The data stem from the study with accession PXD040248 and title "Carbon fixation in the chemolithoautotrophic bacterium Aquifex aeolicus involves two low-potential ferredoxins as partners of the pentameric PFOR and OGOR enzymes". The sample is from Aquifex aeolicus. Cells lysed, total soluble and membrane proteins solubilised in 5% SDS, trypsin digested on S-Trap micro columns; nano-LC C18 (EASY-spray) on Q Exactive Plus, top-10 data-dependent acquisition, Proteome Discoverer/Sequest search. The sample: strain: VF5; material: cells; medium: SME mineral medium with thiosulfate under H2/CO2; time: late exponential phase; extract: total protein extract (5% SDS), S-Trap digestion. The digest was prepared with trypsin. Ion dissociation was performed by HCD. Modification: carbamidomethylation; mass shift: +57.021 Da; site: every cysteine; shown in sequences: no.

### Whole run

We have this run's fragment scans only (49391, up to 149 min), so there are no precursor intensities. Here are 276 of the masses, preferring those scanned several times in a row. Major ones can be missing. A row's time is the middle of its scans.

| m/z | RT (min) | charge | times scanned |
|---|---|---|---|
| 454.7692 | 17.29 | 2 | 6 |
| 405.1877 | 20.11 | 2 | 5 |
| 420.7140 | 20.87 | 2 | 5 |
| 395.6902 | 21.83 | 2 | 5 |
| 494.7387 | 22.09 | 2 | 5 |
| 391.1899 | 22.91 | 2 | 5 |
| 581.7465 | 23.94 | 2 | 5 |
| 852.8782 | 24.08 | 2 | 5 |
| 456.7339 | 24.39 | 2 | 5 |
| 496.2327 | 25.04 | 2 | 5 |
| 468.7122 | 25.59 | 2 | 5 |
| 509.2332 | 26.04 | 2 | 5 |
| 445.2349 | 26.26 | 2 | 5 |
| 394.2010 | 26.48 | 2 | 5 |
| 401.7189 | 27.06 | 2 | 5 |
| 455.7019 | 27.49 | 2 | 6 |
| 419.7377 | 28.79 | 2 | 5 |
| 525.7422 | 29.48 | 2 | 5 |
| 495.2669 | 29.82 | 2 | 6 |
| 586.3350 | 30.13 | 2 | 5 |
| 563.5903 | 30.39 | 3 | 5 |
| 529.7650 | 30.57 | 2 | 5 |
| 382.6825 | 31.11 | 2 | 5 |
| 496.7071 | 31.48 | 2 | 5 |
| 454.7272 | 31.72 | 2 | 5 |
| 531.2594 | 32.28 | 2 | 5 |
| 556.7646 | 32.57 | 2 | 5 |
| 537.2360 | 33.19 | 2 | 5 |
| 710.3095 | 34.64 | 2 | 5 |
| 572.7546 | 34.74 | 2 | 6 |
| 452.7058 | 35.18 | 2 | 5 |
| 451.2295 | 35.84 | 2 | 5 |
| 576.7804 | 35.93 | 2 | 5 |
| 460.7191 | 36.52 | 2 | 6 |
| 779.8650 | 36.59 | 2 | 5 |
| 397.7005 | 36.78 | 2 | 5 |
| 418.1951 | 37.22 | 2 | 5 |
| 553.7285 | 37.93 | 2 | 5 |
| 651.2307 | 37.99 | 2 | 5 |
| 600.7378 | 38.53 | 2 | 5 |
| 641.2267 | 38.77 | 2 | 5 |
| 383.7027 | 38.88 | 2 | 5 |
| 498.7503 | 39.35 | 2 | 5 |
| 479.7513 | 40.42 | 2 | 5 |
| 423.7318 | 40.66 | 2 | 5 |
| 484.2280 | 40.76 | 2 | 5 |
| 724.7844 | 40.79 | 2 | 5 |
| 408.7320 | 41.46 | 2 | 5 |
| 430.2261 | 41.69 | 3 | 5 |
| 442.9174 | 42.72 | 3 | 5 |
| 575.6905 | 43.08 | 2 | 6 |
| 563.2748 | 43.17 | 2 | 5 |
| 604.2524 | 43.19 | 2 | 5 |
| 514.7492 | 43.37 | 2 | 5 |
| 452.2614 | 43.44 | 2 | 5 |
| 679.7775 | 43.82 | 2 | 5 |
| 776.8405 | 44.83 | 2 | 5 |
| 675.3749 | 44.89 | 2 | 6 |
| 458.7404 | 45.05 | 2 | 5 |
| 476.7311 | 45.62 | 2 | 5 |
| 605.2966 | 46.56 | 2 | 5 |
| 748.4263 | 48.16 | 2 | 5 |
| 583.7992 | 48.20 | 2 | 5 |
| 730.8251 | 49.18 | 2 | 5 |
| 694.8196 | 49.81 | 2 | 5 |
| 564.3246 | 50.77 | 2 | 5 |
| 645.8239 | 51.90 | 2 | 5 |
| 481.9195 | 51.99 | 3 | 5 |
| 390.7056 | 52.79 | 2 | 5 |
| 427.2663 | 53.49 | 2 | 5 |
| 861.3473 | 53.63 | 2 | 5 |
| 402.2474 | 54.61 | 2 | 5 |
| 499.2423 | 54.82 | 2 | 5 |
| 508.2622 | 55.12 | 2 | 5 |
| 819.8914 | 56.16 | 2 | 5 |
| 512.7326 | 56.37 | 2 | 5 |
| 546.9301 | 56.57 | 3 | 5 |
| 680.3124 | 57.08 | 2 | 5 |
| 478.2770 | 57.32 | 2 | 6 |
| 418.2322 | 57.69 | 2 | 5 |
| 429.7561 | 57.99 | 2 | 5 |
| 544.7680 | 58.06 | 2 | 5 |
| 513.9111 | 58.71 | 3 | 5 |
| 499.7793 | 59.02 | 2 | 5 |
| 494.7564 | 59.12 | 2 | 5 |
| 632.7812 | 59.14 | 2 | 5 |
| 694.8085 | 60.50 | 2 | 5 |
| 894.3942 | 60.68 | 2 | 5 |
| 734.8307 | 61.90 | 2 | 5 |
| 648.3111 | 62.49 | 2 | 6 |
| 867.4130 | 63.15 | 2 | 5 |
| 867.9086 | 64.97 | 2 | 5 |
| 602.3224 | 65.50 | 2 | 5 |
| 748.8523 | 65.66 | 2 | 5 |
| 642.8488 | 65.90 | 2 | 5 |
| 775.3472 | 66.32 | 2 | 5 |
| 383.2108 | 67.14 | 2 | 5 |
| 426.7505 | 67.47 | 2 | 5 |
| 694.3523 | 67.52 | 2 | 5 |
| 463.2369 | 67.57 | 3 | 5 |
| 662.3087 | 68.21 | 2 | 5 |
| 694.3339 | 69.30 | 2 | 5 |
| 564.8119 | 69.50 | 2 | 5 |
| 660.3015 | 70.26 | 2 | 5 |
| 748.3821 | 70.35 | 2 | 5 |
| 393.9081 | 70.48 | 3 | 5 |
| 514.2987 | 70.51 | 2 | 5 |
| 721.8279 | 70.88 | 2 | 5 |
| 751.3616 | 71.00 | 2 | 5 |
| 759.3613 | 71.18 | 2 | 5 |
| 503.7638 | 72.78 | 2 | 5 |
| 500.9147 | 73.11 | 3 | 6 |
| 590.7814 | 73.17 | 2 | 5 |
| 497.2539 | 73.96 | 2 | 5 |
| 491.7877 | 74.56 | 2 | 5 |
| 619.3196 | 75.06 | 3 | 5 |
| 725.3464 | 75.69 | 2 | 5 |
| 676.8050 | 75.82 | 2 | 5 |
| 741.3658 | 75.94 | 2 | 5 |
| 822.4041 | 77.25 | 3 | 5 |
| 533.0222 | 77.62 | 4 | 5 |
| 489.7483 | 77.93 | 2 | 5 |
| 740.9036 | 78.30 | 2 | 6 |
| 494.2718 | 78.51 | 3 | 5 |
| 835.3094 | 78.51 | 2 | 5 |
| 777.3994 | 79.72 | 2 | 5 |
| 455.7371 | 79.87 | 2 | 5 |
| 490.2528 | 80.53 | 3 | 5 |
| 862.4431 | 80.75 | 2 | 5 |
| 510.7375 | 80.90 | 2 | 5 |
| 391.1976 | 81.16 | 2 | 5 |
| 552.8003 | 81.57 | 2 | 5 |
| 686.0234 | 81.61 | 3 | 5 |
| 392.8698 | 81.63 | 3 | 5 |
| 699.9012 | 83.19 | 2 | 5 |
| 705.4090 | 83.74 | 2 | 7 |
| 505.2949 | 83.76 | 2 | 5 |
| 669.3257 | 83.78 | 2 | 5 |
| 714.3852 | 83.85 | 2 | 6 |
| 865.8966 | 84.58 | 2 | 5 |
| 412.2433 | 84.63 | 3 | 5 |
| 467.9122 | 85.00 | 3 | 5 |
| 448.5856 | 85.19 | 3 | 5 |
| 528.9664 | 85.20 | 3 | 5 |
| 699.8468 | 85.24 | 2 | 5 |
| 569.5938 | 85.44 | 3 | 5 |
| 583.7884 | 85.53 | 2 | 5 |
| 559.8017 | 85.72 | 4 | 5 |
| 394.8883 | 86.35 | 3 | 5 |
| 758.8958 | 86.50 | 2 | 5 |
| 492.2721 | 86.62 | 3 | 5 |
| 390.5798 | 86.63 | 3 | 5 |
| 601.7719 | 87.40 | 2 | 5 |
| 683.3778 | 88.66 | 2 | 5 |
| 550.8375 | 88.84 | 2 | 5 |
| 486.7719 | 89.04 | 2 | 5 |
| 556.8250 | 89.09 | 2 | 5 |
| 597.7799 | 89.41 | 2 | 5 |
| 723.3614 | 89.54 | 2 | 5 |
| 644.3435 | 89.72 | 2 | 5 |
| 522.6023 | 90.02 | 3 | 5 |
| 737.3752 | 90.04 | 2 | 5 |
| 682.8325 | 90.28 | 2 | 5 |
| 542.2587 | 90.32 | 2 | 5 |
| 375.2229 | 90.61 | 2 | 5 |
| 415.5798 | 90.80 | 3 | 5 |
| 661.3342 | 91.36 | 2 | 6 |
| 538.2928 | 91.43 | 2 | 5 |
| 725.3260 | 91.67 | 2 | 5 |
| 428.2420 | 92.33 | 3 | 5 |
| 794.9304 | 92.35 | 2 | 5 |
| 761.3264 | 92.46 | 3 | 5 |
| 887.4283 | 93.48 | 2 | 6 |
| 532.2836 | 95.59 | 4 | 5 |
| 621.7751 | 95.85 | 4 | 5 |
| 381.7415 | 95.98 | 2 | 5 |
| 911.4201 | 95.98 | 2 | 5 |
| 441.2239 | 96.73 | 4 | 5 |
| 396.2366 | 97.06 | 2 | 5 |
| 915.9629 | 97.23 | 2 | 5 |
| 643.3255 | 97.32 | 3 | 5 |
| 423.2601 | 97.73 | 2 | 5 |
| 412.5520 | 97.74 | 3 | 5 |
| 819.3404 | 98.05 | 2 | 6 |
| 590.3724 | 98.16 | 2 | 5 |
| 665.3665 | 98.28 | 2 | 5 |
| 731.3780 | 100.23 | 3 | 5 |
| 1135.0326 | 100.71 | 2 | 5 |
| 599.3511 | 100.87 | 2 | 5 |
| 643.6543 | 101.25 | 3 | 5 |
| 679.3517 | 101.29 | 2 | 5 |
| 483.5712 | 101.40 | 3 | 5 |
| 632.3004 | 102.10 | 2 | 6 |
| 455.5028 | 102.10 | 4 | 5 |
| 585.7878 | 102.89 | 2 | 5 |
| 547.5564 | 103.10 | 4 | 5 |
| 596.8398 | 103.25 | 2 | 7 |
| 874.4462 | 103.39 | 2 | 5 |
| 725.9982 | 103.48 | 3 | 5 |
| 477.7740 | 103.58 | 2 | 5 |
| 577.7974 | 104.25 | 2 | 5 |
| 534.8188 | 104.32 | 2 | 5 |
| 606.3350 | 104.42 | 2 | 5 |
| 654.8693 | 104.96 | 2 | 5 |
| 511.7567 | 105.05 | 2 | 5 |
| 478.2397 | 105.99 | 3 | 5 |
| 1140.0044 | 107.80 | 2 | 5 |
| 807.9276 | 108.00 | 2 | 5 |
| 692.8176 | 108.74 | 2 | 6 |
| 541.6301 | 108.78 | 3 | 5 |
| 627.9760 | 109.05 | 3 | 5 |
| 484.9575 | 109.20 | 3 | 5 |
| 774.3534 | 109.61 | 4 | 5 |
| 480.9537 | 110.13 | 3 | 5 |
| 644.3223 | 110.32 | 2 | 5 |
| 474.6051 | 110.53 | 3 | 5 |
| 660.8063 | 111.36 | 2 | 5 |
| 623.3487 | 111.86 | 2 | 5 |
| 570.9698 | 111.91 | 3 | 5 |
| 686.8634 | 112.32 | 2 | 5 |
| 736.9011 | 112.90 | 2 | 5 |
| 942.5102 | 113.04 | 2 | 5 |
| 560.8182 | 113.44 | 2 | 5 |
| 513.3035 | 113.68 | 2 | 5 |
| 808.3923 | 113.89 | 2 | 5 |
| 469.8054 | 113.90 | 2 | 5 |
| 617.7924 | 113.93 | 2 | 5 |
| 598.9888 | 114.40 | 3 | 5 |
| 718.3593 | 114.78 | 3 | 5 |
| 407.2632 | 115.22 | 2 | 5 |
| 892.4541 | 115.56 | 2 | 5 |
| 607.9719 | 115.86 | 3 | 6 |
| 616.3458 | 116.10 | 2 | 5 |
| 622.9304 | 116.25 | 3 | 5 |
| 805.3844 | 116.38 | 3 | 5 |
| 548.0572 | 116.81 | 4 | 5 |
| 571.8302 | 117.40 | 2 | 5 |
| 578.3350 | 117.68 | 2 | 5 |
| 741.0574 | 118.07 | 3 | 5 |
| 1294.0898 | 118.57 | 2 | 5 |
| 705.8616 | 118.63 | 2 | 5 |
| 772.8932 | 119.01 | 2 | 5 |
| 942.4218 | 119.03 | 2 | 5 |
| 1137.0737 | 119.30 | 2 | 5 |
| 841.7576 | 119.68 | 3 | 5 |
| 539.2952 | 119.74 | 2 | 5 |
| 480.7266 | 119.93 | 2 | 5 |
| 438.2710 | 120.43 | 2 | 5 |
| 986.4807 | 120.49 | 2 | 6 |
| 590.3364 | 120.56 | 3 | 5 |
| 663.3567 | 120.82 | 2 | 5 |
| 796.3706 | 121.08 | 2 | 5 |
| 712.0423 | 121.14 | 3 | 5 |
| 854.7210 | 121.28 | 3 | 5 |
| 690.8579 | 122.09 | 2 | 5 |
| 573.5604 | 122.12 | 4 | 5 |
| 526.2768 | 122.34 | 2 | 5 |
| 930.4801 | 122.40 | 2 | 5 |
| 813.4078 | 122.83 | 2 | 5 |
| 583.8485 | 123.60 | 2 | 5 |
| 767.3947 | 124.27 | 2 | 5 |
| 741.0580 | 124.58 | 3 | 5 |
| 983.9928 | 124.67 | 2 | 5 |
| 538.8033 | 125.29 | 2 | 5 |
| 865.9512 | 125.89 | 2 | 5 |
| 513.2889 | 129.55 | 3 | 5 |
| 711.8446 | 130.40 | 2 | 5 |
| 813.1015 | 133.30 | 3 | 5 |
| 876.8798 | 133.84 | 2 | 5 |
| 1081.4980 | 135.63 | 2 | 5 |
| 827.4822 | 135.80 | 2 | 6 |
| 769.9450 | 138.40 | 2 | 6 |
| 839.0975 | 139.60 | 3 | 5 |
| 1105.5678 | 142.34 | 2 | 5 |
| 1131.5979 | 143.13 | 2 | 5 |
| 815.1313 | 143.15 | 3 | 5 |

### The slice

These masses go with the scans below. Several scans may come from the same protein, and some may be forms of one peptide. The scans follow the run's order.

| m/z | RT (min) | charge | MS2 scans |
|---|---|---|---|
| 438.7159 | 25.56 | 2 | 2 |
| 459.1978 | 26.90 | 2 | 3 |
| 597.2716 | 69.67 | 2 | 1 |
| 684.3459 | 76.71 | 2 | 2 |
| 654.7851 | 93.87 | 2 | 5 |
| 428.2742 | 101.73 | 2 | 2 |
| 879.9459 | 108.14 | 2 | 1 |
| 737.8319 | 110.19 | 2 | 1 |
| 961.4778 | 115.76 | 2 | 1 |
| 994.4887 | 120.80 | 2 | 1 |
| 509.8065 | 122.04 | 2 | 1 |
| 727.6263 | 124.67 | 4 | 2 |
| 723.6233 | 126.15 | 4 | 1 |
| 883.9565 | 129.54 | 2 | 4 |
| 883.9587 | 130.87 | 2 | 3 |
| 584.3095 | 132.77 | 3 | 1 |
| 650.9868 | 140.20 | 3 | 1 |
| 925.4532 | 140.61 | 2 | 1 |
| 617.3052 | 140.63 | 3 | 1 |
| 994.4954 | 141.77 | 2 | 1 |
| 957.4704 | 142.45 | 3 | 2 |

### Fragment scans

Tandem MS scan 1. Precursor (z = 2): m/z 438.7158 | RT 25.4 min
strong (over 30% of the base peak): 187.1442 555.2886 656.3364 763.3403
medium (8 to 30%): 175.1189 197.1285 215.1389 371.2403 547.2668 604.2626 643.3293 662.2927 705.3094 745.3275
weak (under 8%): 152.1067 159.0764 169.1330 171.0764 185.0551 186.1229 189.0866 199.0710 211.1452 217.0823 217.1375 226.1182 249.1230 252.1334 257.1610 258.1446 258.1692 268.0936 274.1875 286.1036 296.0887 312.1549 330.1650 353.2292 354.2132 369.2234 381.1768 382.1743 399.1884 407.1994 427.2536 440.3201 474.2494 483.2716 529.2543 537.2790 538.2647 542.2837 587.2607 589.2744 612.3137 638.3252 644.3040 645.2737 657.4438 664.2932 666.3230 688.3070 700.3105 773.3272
Matched peaks: none
Plausible peptides: no peptide assigned

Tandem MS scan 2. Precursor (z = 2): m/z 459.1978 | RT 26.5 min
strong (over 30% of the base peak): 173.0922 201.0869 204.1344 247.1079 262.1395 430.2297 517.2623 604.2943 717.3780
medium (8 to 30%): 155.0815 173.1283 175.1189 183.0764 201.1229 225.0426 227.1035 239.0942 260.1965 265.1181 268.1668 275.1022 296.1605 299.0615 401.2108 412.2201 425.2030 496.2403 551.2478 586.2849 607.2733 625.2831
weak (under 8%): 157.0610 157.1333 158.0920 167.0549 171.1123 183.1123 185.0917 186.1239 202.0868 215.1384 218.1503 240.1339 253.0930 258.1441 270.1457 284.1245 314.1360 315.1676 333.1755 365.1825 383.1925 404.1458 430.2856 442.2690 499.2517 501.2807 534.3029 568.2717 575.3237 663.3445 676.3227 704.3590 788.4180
Matched peaks: 262.1395 is y2 +DK; 425.2030 is y3 +Y; 496.2403 is y4 +A; 625.2831 is y5 +E; 607.2733 is y5-H2O; 275.1022 is b2-H2O; 404.1458 is b3-H2O; 265.1181 is a2
Plausible peptides:
1. EYEAYDK, probability 98%
Source protein: Succinyl-CoA ligase beta subunit (sucC1, O67330)

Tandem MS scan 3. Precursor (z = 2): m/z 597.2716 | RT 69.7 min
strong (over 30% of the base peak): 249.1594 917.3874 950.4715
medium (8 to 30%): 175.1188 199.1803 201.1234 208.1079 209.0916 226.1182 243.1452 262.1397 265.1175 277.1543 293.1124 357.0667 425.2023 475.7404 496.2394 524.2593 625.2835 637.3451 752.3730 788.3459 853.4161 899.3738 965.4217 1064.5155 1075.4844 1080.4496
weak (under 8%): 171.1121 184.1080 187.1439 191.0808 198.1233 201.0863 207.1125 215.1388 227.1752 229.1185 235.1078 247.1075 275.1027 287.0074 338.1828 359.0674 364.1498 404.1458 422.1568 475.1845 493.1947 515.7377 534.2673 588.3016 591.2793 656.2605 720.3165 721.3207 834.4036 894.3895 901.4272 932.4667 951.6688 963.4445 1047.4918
Relative to scan 2, the neutral mass is about 276.15 Da heavier. Recurring here: scan 2's y2, y3, y4 and y5.
Matched peaks: 262.1397 is y2 +DK; 425.2023 is y3 +Y; 496.2394 is y4 +A; 625.2835 is y5 +E; 788.3459 is y6 +Y; 917.3874 is y7 +E; 1080.4496 is y8 +Y; 277.1543 is b2 +LY; 899.3738 is y7-H2O; 249.1594 is a2; 364.1498 is internal YEA; 404.1458 is internal EYE-H2O; 422.1568 is internal EYE; 493.1947 is internal EYEA
Plausible peptides:
1. LYEYEAYDK, probability 99%
Source protein: Succinyl-CoA ligase beta subunit (sucC1, O67330)

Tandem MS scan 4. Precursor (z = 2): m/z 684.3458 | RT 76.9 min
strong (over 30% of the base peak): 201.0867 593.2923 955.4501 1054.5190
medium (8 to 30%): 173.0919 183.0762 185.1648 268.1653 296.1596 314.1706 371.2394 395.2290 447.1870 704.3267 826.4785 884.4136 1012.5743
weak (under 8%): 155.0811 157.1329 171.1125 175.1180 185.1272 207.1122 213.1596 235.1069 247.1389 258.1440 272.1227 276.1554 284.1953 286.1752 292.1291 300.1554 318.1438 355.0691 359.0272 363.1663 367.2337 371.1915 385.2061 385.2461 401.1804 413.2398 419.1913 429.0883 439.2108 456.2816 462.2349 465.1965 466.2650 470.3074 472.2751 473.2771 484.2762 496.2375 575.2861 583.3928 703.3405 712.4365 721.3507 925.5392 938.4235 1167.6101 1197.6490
Matched peaks: 276.1554 is y2 +EK; 496.2375 is y4 +GY; 593.2923 is y5 +P; 721.3507 is y6 +Q; 884.4136 is y7 +Y; 955.4501 is y8 +A; 1054.5190 is y9 +V; 1167.6101 is y10 +I; 201.0867 is b2 +EA; 314.1706 is b3 +I; 413.2398 is b4 +V; 484.2762 is b5 +A; 258.1440 is y2-H2O; 575.2861 is y5-H2O; 703.3405 is y6-H2O; 704.3267 is y6-NH3; 938.4235 is y8-NH3; 183.0762 is b2-H2O; 296.1596 is b3-H2O; 395.2290 is b4-H2O; 466.2650 is b5-H2O; 173.0919 is a2; 286.1752 is a3; 385.2461 is a4; 456.2816 is a5; 155.0811 is internal PG; 157.1329 is internal AI-CO; 171.1125 is internal VA; 185.1272 is internal AI; 185.1648 is internal IV-CO; 207.1122 is internal AY-CO; 213.1596 is internal IV; 235.1069 is internal AY; 284.1953 is internal AIV; 292.1291 is internal YQ; 318.1438 is internal PGY; 363.1663 is internal AYQ; 447.1870 is internal PGYE; 462.2349 is internal VAYQ
Plausible peptides:
1. EAIVAYQPGYEK, probability 99%
Source protein: Sec translocon accessory complex subunit YajC (yajC, O67295)

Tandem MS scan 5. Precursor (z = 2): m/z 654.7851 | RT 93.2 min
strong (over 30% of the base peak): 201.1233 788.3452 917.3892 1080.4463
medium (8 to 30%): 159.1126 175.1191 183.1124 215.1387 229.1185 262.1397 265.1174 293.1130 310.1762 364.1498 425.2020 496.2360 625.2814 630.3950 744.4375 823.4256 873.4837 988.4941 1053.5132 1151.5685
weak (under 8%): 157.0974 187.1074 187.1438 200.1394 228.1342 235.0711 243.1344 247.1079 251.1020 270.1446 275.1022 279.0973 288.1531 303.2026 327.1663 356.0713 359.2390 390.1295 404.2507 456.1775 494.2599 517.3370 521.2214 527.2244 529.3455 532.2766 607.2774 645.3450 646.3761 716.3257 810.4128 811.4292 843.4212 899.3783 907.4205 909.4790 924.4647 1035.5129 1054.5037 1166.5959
Against scan 3, this peptide measures about 115.03 Da heavier. The peaks in common include that scan's y2, y3, y4, y5, y6, y7 and y8.
Matched peaks: 262.1397 is y2 +DK; 425.2020 is y3 +Y; 496.2360 is y4 +A; 625.2814 is y5 +E; 788.3452 is y6 +Y; 917.3892 is y7 +E; 1080.4463 is y8 +Y; 229.1185 is b2 +DL; 521.2214 is b4 +YE; 607.2774 is y5-H2O; 899.3783 is y7-H2O; 201.1233 is a2; 251.1020 is internal YD-CO; 265.1174 is internal YE-CO; 275.1022 is internal YE-H2O; 279.0973 is internal YD; 293.1130 is internal YE; 364.1498 is internal YEA; 456.1775 is internal YEY
Plausible peptides:
1. DLYEYEAYDK, probability 99%
Source protein: Succinyl-CoA ligase beta subunit (sucC1, O67330)

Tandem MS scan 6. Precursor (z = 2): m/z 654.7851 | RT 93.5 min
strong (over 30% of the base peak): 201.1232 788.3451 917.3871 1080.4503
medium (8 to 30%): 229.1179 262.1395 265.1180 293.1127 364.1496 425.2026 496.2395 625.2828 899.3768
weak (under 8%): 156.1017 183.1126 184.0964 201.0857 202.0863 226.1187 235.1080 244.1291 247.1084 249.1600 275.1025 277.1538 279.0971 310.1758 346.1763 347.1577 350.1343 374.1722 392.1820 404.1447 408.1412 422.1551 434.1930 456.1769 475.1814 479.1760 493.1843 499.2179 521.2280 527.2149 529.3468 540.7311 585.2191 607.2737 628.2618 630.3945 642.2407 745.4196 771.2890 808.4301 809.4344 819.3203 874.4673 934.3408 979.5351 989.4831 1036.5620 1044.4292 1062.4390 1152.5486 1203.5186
Same precursor as scan 5 and at about the same time. Recurring here: scan 5's b4, y2, y3, y4, y5, y6, y7 and y8.
Matched peaks: 262.1395 is y2 +DK; 425.2026 is y3 +Y; 496.2395 is y4 +A; 625.2828 is y5 +E; 788.3451 is y6 +Y; 917.3871 is y7 +E; 1080.4503 is y8 +Y; 540.7311 is y8^2+; 229.1179 is b2 +DL; 392.1820 is b3 +Y; 521.2280 is b4 +E; 244.1291 is y2-H2O; 607.2737 is y5-H2O; 899.3768 is y7-H2O; 1062.4390 is y8-H2O; 374.1722 is b3-H2O; 201.1232 is a2; 201.0857 is internal EA; 235.1080 is internal AY; 249.1600 is internal LY-CO; 265.1180 is internal YE-CO; 275.1025 is internal YE-H2O; 277.1538 is internal LY; 279.0971 is internal YD; 293.1127 is internal YE; 350.1343 is internal AYD; 364.1496 is internal YEA; 404.1447 is internal EYE-H2O; 422.1551 is internal EYE; 456.1769 is internal YEY; 479.1760 is internal EAYD; 527.2149 is internal YEAY; 585.2191 is internal YEYE
Plausible peptides:
1. DLYEYEAYDK, probability 99%
Source protein: Succinyl-CoA ligase beta subunit (sucC1, O67330)

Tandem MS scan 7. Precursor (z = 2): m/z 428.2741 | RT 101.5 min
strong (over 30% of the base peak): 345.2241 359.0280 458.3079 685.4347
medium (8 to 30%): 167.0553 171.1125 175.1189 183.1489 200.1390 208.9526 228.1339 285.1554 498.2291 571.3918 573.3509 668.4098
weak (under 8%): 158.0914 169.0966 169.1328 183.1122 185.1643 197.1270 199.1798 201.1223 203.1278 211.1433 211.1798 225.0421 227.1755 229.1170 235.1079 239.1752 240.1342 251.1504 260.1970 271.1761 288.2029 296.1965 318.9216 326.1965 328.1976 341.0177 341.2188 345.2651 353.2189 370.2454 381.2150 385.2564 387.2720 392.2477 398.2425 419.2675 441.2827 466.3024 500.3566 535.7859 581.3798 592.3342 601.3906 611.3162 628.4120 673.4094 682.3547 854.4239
Matched peaks: 175.1189 is y1 +R; 288.2029 is y2 +L; 345.2241 is y3 +G; 458.3079 is y4 +I; 571.3918 is y5 +I; 685.4347 is y6 +N; 171.1125 is b2 +GI; 285.1554 is b3 +N; 398.2425 is b4 +I; 158.0914 is y1-NH3; 271.1761 is y2-NH3; 328.1976 is y3-NH3; 441.2827 is y4-NH3; 668.4098 is y6-NH3; 381.2150 is b4-NH3; 370.2454 is a4; 419.2675 is prec-H2O^2+; 199.1798 is internal II-CO; 200.1390 is internal IN-CO; 227.1755 is internal II; 228.1339 is internal IN; 341.2188 is internal INI
Plausible peptides:
1. GINIIGLR, probability 99%
Source protein: Acyl-[acyl-carrier-protein]--UDP-N-acetylglucosamine O-acyltransferase (lpxA, O66862)

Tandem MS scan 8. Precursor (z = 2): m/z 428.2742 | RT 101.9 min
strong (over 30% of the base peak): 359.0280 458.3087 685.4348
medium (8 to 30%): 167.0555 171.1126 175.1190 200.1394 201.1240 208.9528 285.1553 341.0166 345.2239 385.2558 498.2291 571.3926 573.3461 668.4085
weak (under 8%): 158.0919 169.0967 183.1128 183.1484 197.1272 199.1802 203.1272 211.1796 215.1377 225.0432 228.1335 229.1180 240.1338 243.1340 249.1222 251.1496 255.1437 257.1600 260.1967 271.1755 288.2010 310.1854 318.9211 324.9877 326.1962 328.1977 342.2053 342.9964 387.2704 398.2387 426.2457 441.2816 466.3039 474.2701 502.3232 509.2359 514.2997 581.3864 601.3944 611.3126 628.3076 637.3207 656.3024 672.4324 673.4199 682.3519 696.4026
Same precursor as scan 7 and at about the same time. The peaks in common include that scan's b3, b4, y1, y2, y3, y4, y5 and y6.
Matched peaks: 175.1190 is y1 +R; 288.2010 is y2 +L; 345.2239 is y3 +G; 458.3087 is y4 +I; 571.3926 is y5 +I; 685.4348 is y6 +N; 171.1126 is b2 +GI; 285.1553 is b3 +N; 398.2387 is b4 +I; 158.0919 is y1-NH3; 271.1755 is y2-NH3; 328.1977 is y3-NH3; 441.2816 is y4-NH3; 668.4085 is y6-NH3; 257.1600 is a3; 200.1394 is internal IN-CO; 228.1335 is internal IN
Plausible peptides:
1. GINIIGLR, probability 99%
Source protein: Acyl-[acyl-carrier-protein]--UDP-N-acetylglucosamine O-acyltransferase (lpxA, O66862)

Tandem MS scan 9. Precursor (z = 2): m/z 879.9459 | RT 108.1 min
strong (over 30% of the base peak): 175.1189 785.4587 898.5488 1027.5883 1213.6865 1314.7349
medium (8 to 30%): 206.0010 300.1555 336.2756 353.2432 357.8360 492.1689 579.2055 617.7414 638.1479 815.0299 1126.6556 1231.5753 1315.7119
Matched peaks: 175.1189 is y1 +R; 785.4587 is y7; 898.5488 is y8 +I; 1027.5883 is y9 +E; 1126.6556 is y10 +V; 1213.6865 is y11 +S; 1314.7349 is y12 +T; 300.1555 is internal EIG
Plausible peptides:
1. EGEETSVEIGNNVIIR, probability 90%
Source protein: Acyl-[acyl-carrier-protein]--UDP-N-acetylglucosamine O-acyltransferase (lpxA, O66862)

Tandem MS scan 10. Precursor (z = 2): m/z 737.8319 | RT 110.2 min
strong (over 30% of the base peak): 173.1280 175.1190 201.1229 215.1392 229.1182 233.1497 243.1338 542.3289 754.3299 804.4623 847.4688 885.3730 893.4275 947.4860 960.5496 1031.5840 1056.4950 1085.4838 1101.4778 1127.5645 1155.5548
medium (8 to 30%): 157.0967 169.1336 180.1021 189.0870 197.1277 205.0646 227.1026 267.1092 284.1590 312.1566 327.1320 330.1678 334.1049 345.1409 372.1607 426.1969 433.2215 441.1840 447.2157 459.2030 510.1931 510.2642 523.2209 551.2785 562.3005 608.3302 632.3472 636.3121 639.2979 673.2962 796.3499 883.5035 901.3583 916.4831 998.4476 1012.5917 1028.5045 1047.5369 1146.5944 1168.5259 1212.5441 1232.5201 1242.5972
Matched peaks: none
Plausible peptides: none found
Several fragments fit a peptide of similar m/z: ELMSLM[+15.9949]DEEAYK, charge 2, m/z 737.82; its peaks: 243.1338 is b2; 639.2979 is y5; 754.3299 is y6; 901.3583 is y7; 1101.4778 is y9; 1232.5201 is y10

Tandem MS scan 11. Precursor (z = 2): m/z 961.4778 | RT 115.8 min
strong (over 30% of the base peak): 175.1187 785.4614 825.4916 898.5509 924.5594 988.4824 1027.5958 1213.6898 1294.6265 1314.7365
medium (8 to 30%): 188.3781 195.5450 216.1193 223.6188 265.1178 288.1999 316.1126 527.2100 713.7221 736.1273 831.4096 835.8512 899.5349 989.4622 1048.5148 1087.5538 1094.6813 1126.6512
Compared with scan 9, this peptide measures about 163.06 Da heavier. Recurring here: scan 9's y1, y7, y8, y9, y10, y11 and y12.
Matched peaks: 175.1187 is y1 +R; 288.1999 is y2 +I; 785.4614 is y7; 898.5509 is y8 +I; 1027.5958 is y9 +E; 1126.6512 is y10 +V; 1213.6898 is y11 +S; 1314.7365 is y12 +T; 265.1178 is a2; 316.1126 is internal EGE
Plausible peptides:
1. YEGEETSVEIGNNVIIR, probability 99%
Source protein: Acyl-[acyl-carrier-protein]--UDP-N-acetylglucosamine O-acyltransferase (lpxA, O66862)

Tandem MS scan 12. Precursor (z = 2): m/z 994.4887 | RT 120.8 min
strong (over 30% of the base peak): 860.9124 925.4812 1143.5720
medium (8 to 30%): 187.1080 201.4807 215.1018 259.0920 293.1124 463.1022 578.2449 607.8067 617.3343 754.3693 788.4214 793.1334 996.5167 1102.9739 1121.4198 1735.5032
Matched peaks: none
Plausible peptides: unidentified

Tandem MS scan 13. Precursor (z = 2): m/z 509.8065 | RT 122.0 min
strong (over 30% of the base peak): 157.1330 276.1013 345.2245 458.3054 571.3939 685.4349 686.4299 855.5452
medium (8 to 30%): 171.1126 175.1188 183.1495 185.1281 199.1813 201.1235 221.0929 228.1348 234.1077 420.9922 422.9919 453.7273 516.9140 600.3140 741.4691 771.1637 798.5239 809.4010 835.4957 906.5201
Compared with scan 8, the neutral mass is about 163.06 Da heavier. The peaks in common include scan 8's y1, y3, y4, y5 and y6.
Matched peaks: 175.1188 is y1 +R; 345.2245 is y3 +GL; 458.3054 is y4 +I; 571.3939 is y5 +I; 685.4349 is y6 +N; 798.5239 is y7 +I; 855.5452 is y8 +G; 221.0929 is b2 +YG; 171.1126 is internal GI; 228.1348 is internal IN
Plausible peptides:
1. YGINIIGLR, probability 99%
Source protein: Acyl-[acyl-carrier-protein]--UDP-N-acetylglucosamine O-acyltransferase (lpxA, O66862)

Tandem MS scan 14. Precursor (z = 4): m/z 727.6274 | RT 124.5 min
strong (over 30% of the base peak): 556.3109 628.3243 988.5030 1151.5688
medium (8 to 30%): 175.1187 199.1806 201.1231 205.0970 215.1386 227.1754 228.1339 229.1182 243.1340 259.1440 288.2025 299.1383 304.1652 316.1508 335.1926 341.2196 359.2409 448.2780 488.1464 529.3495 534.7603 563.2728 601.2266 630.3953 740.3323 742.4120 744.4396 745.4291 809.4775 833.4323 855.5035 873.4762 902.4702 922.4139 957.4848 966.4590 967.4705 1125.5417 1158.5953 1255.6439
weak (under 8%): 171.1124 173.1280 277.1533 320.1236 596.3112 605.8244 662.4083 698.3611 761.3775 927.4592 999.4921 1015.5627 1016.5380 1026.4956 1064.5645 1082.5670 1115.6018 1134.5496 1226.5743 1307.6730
Matched peaks: 698.3611 is y7; 1158.5953 is y11; 1255.6439 is y12 +P; 628.3243 is y12^2+; 740.3323 is b7; 967.4705 is b10 +GGL; 534.7603 is b11^2+ +T; 1125.5417 is b12 +G; 563.2728 is b12^2+; 201.1231 is y2-NH3; 833.4323 is y16-H2O^2+; 761.3775 is b16-H2O^2+; 228.1339 is internal GGL; 316.1508 is internal SLD
Plausible peptides:
1. VGEHAM[+15.9949]VGGLTGVSLDIPPYTVASGQHAK, probability 80%
2. something else, probability 20%
Source protein: Acyl-[acyl-carrier-protein]--UDP-N-acetylglucosamine O-acyltransferase (lpxA, O66862), if the peptide is right

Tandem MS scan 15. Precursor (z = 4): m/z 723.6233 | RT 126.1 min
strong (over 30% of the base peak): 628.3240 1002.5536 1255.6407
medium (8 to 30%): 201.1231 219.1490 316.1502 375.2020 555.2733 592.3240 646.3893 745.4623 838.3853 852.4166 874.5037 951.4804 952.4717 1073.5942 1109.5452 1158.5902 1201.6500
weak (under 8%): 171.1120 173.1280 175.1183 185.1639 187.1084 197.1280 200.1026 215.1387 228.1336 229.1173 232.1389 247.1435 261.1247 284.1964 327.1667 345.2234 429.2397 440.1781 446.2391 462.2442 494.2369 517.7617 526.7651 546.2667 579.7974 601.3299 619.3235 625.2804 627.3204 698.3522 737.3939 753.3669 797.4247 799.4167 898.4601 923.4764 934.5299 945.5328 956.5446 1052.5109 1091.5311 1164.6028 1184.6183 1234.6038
Matched peaks: 627.3204 is y6; 698.3522 is y7 +A; 797.4247 is y8 +V; 898.4601 is y9 +T; 1158.5902 is y11 +PY; 579.7974 is y11^2+; 1255.6407 is y12 +P; 628.3240 is y12^2+; 494.2369 is b5; 625.2804 is b6 +M; 838.3853 is b9 +VGG; 951.4804 is b10 +L; 1052.5109 is b11 +T; 526.7651 is b11^2+; 1109.5452 is b12 +G; 555.2733 is b12^2+; 201.1231 is y2-NH3; 619.3235 is y12-H2O^2+; 517.7617 is b11-H2O^2+; 1091.5311 is b12-H2O; 546.2667 is b12-H2O^2+; 753.3669 is b16-H2O^2+; 923.4764 is a10; 171.1120 is internal GL; 187.1084 is internal VS; 197.1280 is internal LT-H2O; 215.1387 is internal LT; 228.1336 is internal GGL; 229.1173 is internal LD; 261.1247 is internal PY; 316.1502 is internal SLD
Plausible peptides:
1. VGEHAMVGGLTGVSLDIPPYTVASGQHAK, probability 90%
Source protein: Acyl-[acyl-carrier-protein]--UDP-N-acetylglucosamine O-acyltransferase (lpxA, O66862)
Probable second peptide in the scan: FVQAGAEVSTLLGR, charge 2, m/z 724.40; its peaks: 175.1183 is y1; 232.1389 is y2; 247.1435 is b2; 345.2234 is y3; 375.2020 is b3; 446.2391 is b4; 646.3893 is y6; 874.5037 is y8; 945.5328 is y9; 1002.5536 is y10; 1073.5942 is y11; 1201.6500 is y12

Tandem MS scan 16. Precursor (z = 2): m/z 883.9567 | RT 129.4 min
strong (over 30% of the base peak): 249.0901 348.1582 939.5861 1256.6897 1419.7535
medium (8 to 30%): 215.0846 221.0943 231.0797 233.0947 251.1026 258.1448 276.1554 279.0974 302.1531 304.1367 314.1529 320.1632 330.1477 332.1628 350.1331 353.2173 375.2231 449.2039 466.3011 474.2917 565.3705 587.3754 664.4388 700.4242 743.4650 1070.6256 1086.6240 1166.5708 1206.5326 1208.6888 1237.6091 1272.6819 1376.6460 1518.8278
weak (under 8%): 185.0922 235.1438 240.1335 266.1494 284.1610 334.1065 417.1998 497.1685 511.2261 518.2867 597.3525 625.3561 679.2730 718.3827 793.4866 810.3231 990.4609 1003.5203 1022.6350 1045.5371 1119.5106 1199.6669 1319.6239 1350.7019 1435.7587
Matched peaks: 276.1554 is y2 +EK; 375.2231 is y3 +V; 474.2917 is y4 +V; 587.3754 is y5 +L; 743.4650 is y7 +GV; 939.5861 is y9 +PV; 1070.6256 is y10 +M; 1199.6669 is y11 +E; 1256.6897 is y12 +G; 1419.7535 is y13 +Y; 1518.8278 is y14 +V; 249.0901 is b2 +M[+15.9949]T; 348.1582 is b3 +V; 511.2261 is b4 +Y; 258.1448 is y2-H2O; 185.0922 is b2-CH4SO; 231.0797 is b2-H2O; 284.1610 is b3-CH4SO; 330.1477 is b3-H2O; 679.2730 is b6-H2O; 221.0943 is a2; 320.1632 is a3; 350.1331 is internal YGE; 353.2173 is internal PVGV; 449.2039 is internal VYGE; 466.3011 is internal PVGVL; 565.3705 is internal PVGVLV
Plausible peptides:
1. M[+15.9949]TVYGEMPVGVLVVEK, probability 99%
Source protein: Succinyl-CoA ligase beta subunit (sucC1, O67330)

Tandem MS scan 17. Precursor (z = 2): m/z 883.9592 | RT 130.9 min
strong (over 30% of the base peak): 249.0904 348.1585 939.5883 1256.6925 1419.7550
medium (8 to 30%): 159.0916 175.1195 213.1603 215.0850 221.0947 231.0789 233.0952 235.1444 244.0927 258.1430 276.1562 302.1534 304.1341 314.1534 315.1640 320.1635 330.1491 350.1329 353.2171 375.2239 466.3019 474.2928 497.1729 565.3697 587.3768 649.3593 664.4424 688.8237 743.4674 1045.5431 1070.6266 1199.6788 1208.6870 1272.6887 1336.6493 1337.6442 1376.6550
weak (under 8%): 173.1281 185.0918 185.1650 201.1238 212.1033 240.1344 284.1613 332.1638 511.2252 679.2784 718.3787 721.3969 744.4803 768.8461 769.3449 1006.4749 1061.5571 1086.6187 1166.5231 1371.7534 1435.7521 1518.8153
The same precursor as scan 16, but 2 min later. Recurring here: scan 16's y5, y7, y9, y10, y11, y12, y13 and y14.
Matched peaks: 276.1562 is y2 +EK; 375.2239 is y3 +V; 474.2928 is y4 +V; 587.3768 is y5 +L; 743.4674 is y7 +GV; 939.5883 is y9 +PV; 1070.6266 is y10 +M; 1199.6788 is y11 +E; 1256.6925 is y12 +G; 1419.7550 is y13 +Y; 1518.8153 is y14 +V; 249.0904 is b2 +M[+15.9949]T; 348.1585 is b3 +V; 511.2252 is b4 +Y; 258.1430 is y2-H2O; 185.0918 is b2-CH4SO; 231.0789 is b2-H2O; 284.1613 is b3-CH4SO; 330.1491 is b3-H2O; 679.2784 is b6-H2O; 221.0947 is a2; 320.1635 is a3; 173.1281 is internal TV-CO; 185.1650 is internal VL-CO; 201.1238 is internal TV; 213.1603 is internal VL; 350.1329 is internal YGE; 353.2171 is internal PVGV; 466.3019 is internal PVGVL; 565.3697 is internal PVGVLV
Plausible peptides:
1. M[+15.9949]TVYGEMPVGVLVVEK, probability 99%
Source protein: Succinyl-CoA ligase beta subunit (sucC1, O67330)

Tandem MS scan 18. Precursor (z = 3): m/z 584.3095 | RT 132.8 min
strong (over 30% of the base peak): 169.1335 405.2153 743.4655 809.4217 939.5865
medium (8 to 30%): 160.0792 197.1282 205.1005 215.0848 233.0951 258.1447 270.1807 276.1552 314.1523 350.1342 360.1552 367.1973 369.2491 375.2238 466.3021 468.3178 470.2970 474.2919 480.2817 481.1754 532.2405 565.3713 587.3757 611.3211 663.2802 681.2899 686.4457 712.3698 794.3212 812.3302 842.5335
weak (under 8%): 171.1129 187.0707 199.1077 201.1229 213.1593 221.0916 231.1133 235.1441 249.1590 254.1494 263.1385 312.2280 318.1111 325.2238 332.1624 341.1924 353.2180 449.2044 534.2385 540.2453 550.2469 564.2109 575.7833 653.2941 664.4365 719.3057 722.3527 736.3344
Compared with scan 16, the neutral mass is about 15.99 Da lighter. Recurring here: scan 16's y2, y3, y4, y5, y7 and y9. Shifted by that mass: scan 16's b2 to 233.0951, b3 to 332.1624.
Matched peaks: 276.1552 is y2 +EK; 375.2238 is y3 +V; 474.2919 is y4 +V; 587.3757 is y5 +L; 686.4457 is y6 +V; 743.4655 is y7 +G; 842.5335 is y8 +V; 939.5865 is y9 +P; 470.2970 is y9^2+; 233.0951 is b2 +MT; 332.1624 is b3 +V; 681.2899 is b6 +YGE; 812.3302 is b7 +M; 258.1447 is y2-H2O; 215.0848 is b2-H2O; 314.1523 is b3-H2O; 534.2385 is b5-H2O; 663.2802 is b6-H2O; 794.3212 is b7-H2O; 205.1005 is a2; 653.2941 is a6; 169.1335 is internal PV-CO; 187.0707 is internal GE; 197.1282 is internal PV; 201.1229 is internal TV; 213.1593 is internal VL; 221.0916 is internal YG; 235.1441 is internal VY-CO; 254.1494 is internal PVG; 263.1385 is internal VY; 270.1807 is internal GVL; 312.2280 is internal VLV; 318.1111 is internal GEM; 350.1342 is internal YGE; 353.2180 is internal PVGV; 369.2491 is internal VGVL; 449.2044 is internal VYGE; 466.3021 is internal PVGVL; 481.1754 is internal YGEM; 565.3713 is internal PVGVLV
Plausible peptides:
1. MTVYGEMPVGVLVVEK, probability 99%
Source protein: Succinyl-CoA ligase beta subunit (sucC1, O67330)

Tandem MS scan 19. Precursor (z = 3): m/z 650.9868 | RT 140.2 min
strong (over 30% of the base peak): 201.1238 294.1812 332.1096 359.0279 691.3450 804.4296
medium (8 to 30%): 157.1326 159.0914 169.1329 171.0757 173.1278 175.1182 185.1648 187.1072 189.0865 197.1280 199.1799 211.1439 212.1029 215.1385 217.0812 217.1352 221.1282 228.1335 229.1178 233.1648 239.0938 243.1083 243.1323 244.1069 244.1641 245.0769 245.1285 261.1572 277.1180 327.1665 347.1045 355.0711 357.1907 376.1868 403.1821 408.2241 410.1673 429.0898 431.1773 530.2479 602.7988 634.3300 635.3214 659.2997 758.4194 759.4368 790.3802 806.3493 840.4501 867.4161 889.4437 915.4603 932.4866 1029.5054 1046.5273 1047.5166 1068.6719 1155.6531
Matched peaks: 173.1278 is y3^2+ +VVK; 634.3300 is y5 +EC; 691.3450 is y6 +G; 804.4296 is y7 +L; 932.4866 is y8 +Q; 1046.5273 is y9 +N; 217.0812 is b2 +TD; 332.1096 is b3 +D; 431.1773 is b4 +V; 530.2479 is b5 +V; 659.2997 is b6 +E; 806.3493 is b7 +F; 915.4603 is y8-NH3; 1029.5054 is y9-NH3; 189.0865 is a2; 403.1821 is a4; 347.1045 is internal GEC; 376.1868 is internal VEF
Plausible peptides:
1. TDDVVEFVNQLGECVVK, probability 99%
Source protein: Succinyl-CoA ligase beta subunit (sucC1, O67330)

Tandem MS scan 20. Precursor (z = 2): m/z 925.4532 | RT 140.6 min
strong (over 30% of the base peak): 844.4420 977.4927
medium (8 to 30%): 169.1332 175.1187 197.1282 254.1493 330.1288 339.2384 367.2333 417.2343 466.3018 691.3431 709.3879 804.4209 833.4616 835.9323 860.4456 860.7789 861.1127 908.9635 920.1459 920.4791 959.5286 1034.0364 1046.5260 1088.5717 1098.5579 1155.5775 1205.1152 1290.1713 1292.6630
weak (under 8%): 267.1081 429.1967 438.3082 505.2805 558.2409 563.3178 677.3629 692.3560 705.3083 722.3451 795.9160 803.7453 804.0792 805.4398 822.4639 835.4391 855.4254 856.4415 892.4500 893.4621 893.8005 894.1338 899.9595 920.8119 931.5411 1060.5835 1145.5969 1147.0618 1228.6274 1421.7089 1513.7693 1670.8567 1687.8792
Compared with scan 19, the neutral mass is about 101.05 Da lighter. The peaks in common include that scan's y6, y7 and y9. Moved by the same mass: scan 19's b4 to 330.1288 (b3 here), b5 to 429.1967 (b4 here), b6 to 558.2409 (b5 here), b7 to 705.3083 (b6 here).
Matched peaks: 505.2805 is y4; 691.3431 is y6 +GE; 804.4209 is y7 +L; 1046.5260 is y9 +NQ; 1145.5969 is y10 +V; 1292.6630 is y11 +F; 1421.7089 is y12 +E; 330.1288 is b3 +DDV; 429.1967 is b4 +V; 558.2409 is b5 +E; 705.3083 is b6 +F
Plausible peptides:
1. DDVVEFVNQLGECVVK, probability 90%
Source protein: Succinyl-CoA ligase beta subunit (sucC1, O67330)

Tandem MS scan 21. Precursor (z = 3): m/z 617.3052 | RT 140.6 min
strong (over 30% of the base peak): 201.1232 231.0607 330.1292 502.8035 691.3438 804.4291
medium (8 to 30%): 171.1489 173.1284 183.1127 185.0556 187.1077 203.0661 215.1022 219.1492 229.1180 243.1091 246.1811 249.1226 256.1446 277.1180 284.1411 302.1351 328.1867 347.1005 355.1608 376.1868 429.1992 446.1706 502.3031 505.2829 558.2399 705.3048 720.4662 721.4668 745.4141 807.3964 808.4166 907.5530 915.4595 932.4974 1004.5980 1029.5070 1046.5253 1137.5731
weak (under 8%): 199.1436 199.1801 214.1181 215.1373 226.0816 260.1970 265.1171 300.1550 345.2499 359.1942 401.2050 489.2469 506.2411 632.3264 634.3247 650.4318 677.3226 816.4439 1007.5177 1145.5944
Same neutral mass as scan 20, in a different charge state and at about the same time. Recurring here: scan 20's b4, b5, b6, y4, y6, y7, y9 and y10.
Matched peaks: 246.1811 is y2 +VK; 345.2499 is y3 +V; 173.1284 is y3^2+; 505.2829 is y4 +C; 634.3247 is y5 +E; 691.3438 is y6 +G; 804.4291 is y7 +L; 1046.5253 is y9 +NQ; 1145.5944 is y10 +V; 231.0607 is b2 +DD; 330.1292 is b3 +V; 429.1992 is b4 +V; 558.2399 is b5 +E; 705.3048 is b6 +F; 915.4595 is y8-NH3; 1029.5070 is y9-NH3; 203.0661 is a2; 302.1351 is a3; 401.2050 is a4; 171.1489 is internal VV-CO; 187.1077 is internal DV-CO; 199.1436 is internal VV; 201.1232 is internal VE-CO; 214.1181 is internal VN; 215.1022 is internal DV; 229.1180 is internal VE; 243.1091 is internal NQ; 249.1226 is internal EF-CO; 277.1180 is internal EF; 300.1550 is internal LGE; 328.1867 is internal VVE; 347.1005 is internal GEC; 376.1868 is internal VEF; 446.1706 is internal GECV; 489.2469 is internal FVNQ
Plausible peptides:
1. DDVVEFVNQLGECVVK, probability 99%
Source protein: Succinyl-CoA ligase beta subunit (sucC1, O67330)

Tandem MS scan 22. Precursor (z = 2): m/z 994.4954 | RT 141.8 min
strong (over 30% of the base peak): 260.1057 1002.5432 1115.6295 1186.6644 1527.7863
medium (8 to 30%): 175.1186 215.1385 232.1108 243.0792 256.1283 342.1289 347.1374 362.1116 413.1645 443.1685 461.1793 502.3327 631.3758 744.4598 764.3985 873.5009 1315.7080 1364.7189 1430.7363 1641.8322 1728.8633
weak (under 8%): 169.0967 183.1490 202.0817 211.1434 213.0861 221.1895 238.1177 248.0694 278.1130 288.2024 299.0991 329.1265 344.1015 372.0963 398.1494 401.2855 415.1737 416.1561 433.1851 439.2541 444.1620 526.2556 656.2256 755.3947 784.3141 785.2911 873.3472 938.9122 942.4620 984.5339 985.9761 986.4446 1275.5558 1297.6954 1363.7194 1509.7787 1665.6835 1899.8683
Matched peaks: 175.1186 is y1 +R; 288.2024 is y2 +L; 401.2855 is y3 +L; 502.3327 is y4 +T; 631.3758 is y5 +E; 744.4598 is y6 +I; 873.5009 is y7 +E; 1002.5432 is y8 +E; 1115.6295 is y9 +L; 1186.6644 is y10 +A; 1315.7080 is y11 +E; 1430.7363 is y12 +D; 1527.7863 is y13 +P; 764.3985 is y13^2+; 1641.8322 is y14 +N; 1728.8633 is y15 +S; 260.1057 is b2 +VC; 347.1374 is b3 +S; 461.1793 is b4 +N; 984.5339 is y8-H2O; 1297.6954 is y11-H2O; 1509.7787 is y13-H2O; 755.3947 is y13-H2O^2+; 329.1265 is b3-H2O; 443.1685 is b4-H2O; 232.1108 is a2; 433.1851 is a4; 985.9761 is prec-NH3^2+; 202.0817 is internal SN; 213.0861 is internal PD; 215.1385 is internal TL; 248.0694 is internal CS; 342.1289 is internal PDE; 344.1015 is internal CSN-H2O; 362.1116 is internal CSN; 413.1645 is internal PDEA
Plausible peptides:
1. VCSNPDEALEEIETLLR, probability 90%
Source protein: Succinyl-CoA ligase beta subunit (sucC1, O67330)

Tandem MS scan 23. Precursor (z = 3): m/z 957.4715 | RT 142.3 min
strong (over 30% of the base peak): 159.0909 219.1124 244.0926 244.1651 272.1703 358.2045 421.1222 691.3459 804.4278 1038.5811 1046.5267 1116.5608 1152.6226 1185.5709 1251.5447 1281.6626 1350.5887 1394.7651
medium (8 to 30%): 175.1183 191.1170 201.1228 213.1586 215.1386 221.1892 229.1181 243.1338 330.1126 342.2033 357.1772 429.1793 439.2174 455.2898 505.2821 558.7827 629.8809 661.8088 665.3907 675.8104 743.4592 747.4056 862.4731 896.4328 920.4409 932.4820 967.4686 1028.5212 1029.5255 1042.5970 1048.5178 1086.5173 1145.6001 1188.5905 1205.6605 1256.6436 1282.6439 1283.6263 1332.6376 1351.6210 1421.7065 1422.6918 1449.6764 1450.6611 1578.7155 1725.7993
Against scan 19, this peptide measures about 919.45 Da heavier. The peaks in common include scan 19's y6, y7, y8 and y9. Moved by the same mass: scan 19's b3 to 1251.5447 (b10 here), b5 to 1449.6764 (b12 here), b7 to 1725.7993 (b14 here).
Matched peaks: 505.2821 is y4; 691.3459 is y6 +GE; 804.4278 is y7 +L; 932.4820 is y8 +Q; 1046.5267 is y9 +N; 1145.6001 is y10 +V; 1421.7065 is y12 +EF; 920.4409 is b7; 1251.5447 is b10 +TDD; 1350.5887 is b11 +V; 675.8104 is b11^2+; 1449.6764 is b12 +V; 1578.7155 is b13 +E; 1725.7993 is b14 +F; 1028.5212 is y9-H2O; 967.4686 is y17-NH3^2+
Plausible peptides:
1. YMFVEHITDDVVEFVNQLGECVVK, probability 90%
Source protein: Succinyl-CoA ligase beta subunit (sucC1, O67330)

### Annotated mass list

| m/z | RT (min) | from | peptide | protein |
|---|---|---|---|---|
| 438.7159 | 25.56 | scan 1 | unknown | - |
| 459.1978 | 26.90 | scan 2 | EYEAYDK | sucC1 |
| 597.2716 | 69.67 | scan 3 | LYEYEAYDK | sucC1 |
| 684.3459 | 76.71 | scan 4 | EAIVAYQPGYEK | yajC |
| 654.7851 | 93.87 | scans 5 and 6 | DLYEYEAYDK | sucC1 |
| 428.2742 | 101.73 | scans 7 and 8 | GINIIGLR | lpxA |
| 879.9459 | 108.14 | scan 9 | EGEETSVEIGNNVIIR | lpxA |
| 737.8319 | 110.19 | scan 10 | unknown | - |
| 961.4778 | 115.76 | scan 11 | YEGEETSVEIGNNVIIR | lpxA |
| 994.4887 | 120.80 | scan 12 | unknown | - |
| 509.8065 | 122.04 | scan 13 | YGINIIGLR | lpxA |
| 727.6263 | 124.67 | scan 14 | VGEHAM[+15.9949]VGGLTGVSLDIPPYTVASGQHAK (uncertain) | lpxA, if the peptide is right |
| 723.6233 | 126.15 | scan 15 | VGEHAMVGGLTGVSLDIPPYTVASGQHAK | lpxA |
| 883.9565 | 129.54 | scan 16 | M[+15.9949]TVYGEMPVGVLVVEK | sucC1 |
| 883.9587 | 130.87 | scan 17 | M[+15.9949]TVYGEMPVGVLVVEK | sucC1 |
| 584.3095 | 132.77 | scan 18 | MTVYGEMPVGVLVVEK | sucC1 |
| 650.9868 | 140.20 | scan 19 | TDDVVEFVNQLGECVVK | sucC1 |
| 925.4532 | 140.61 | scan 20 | DDVVEFVNQLGECVVK | sucC1 |
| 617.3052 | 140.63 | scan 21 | DDVVEFVNQLGECVVK | sucC1 |
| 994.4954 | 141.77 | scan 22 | VCSNPDEALEEIETLLR | sucC1 |
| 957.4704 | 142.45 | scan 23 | YMFVEHITDDVVEFVNQLGECVVK | sucC1 |

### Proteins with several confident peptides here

- Scans 2, 3, 5, 6, 16, 17, 18, 19, 20, 21, 22 and 23: 8 peptides of Succinyl-CoA ligase beta subunit (sucC1, O67330). These scans cover residues 2-11, 23-46 and 62-94 of its 436 residues.
- Scans 7, 8, 9, 11, 13 and 15: 5 peptides of Acyl-[acyl-carrier-protein]--UDP-N-acetylglucosamine O-acyltransferase (lpxA, O66862). These scans cover residues 72-88, 160-188 and 190-198 of its 261 residues. Scan 14 may belong here too.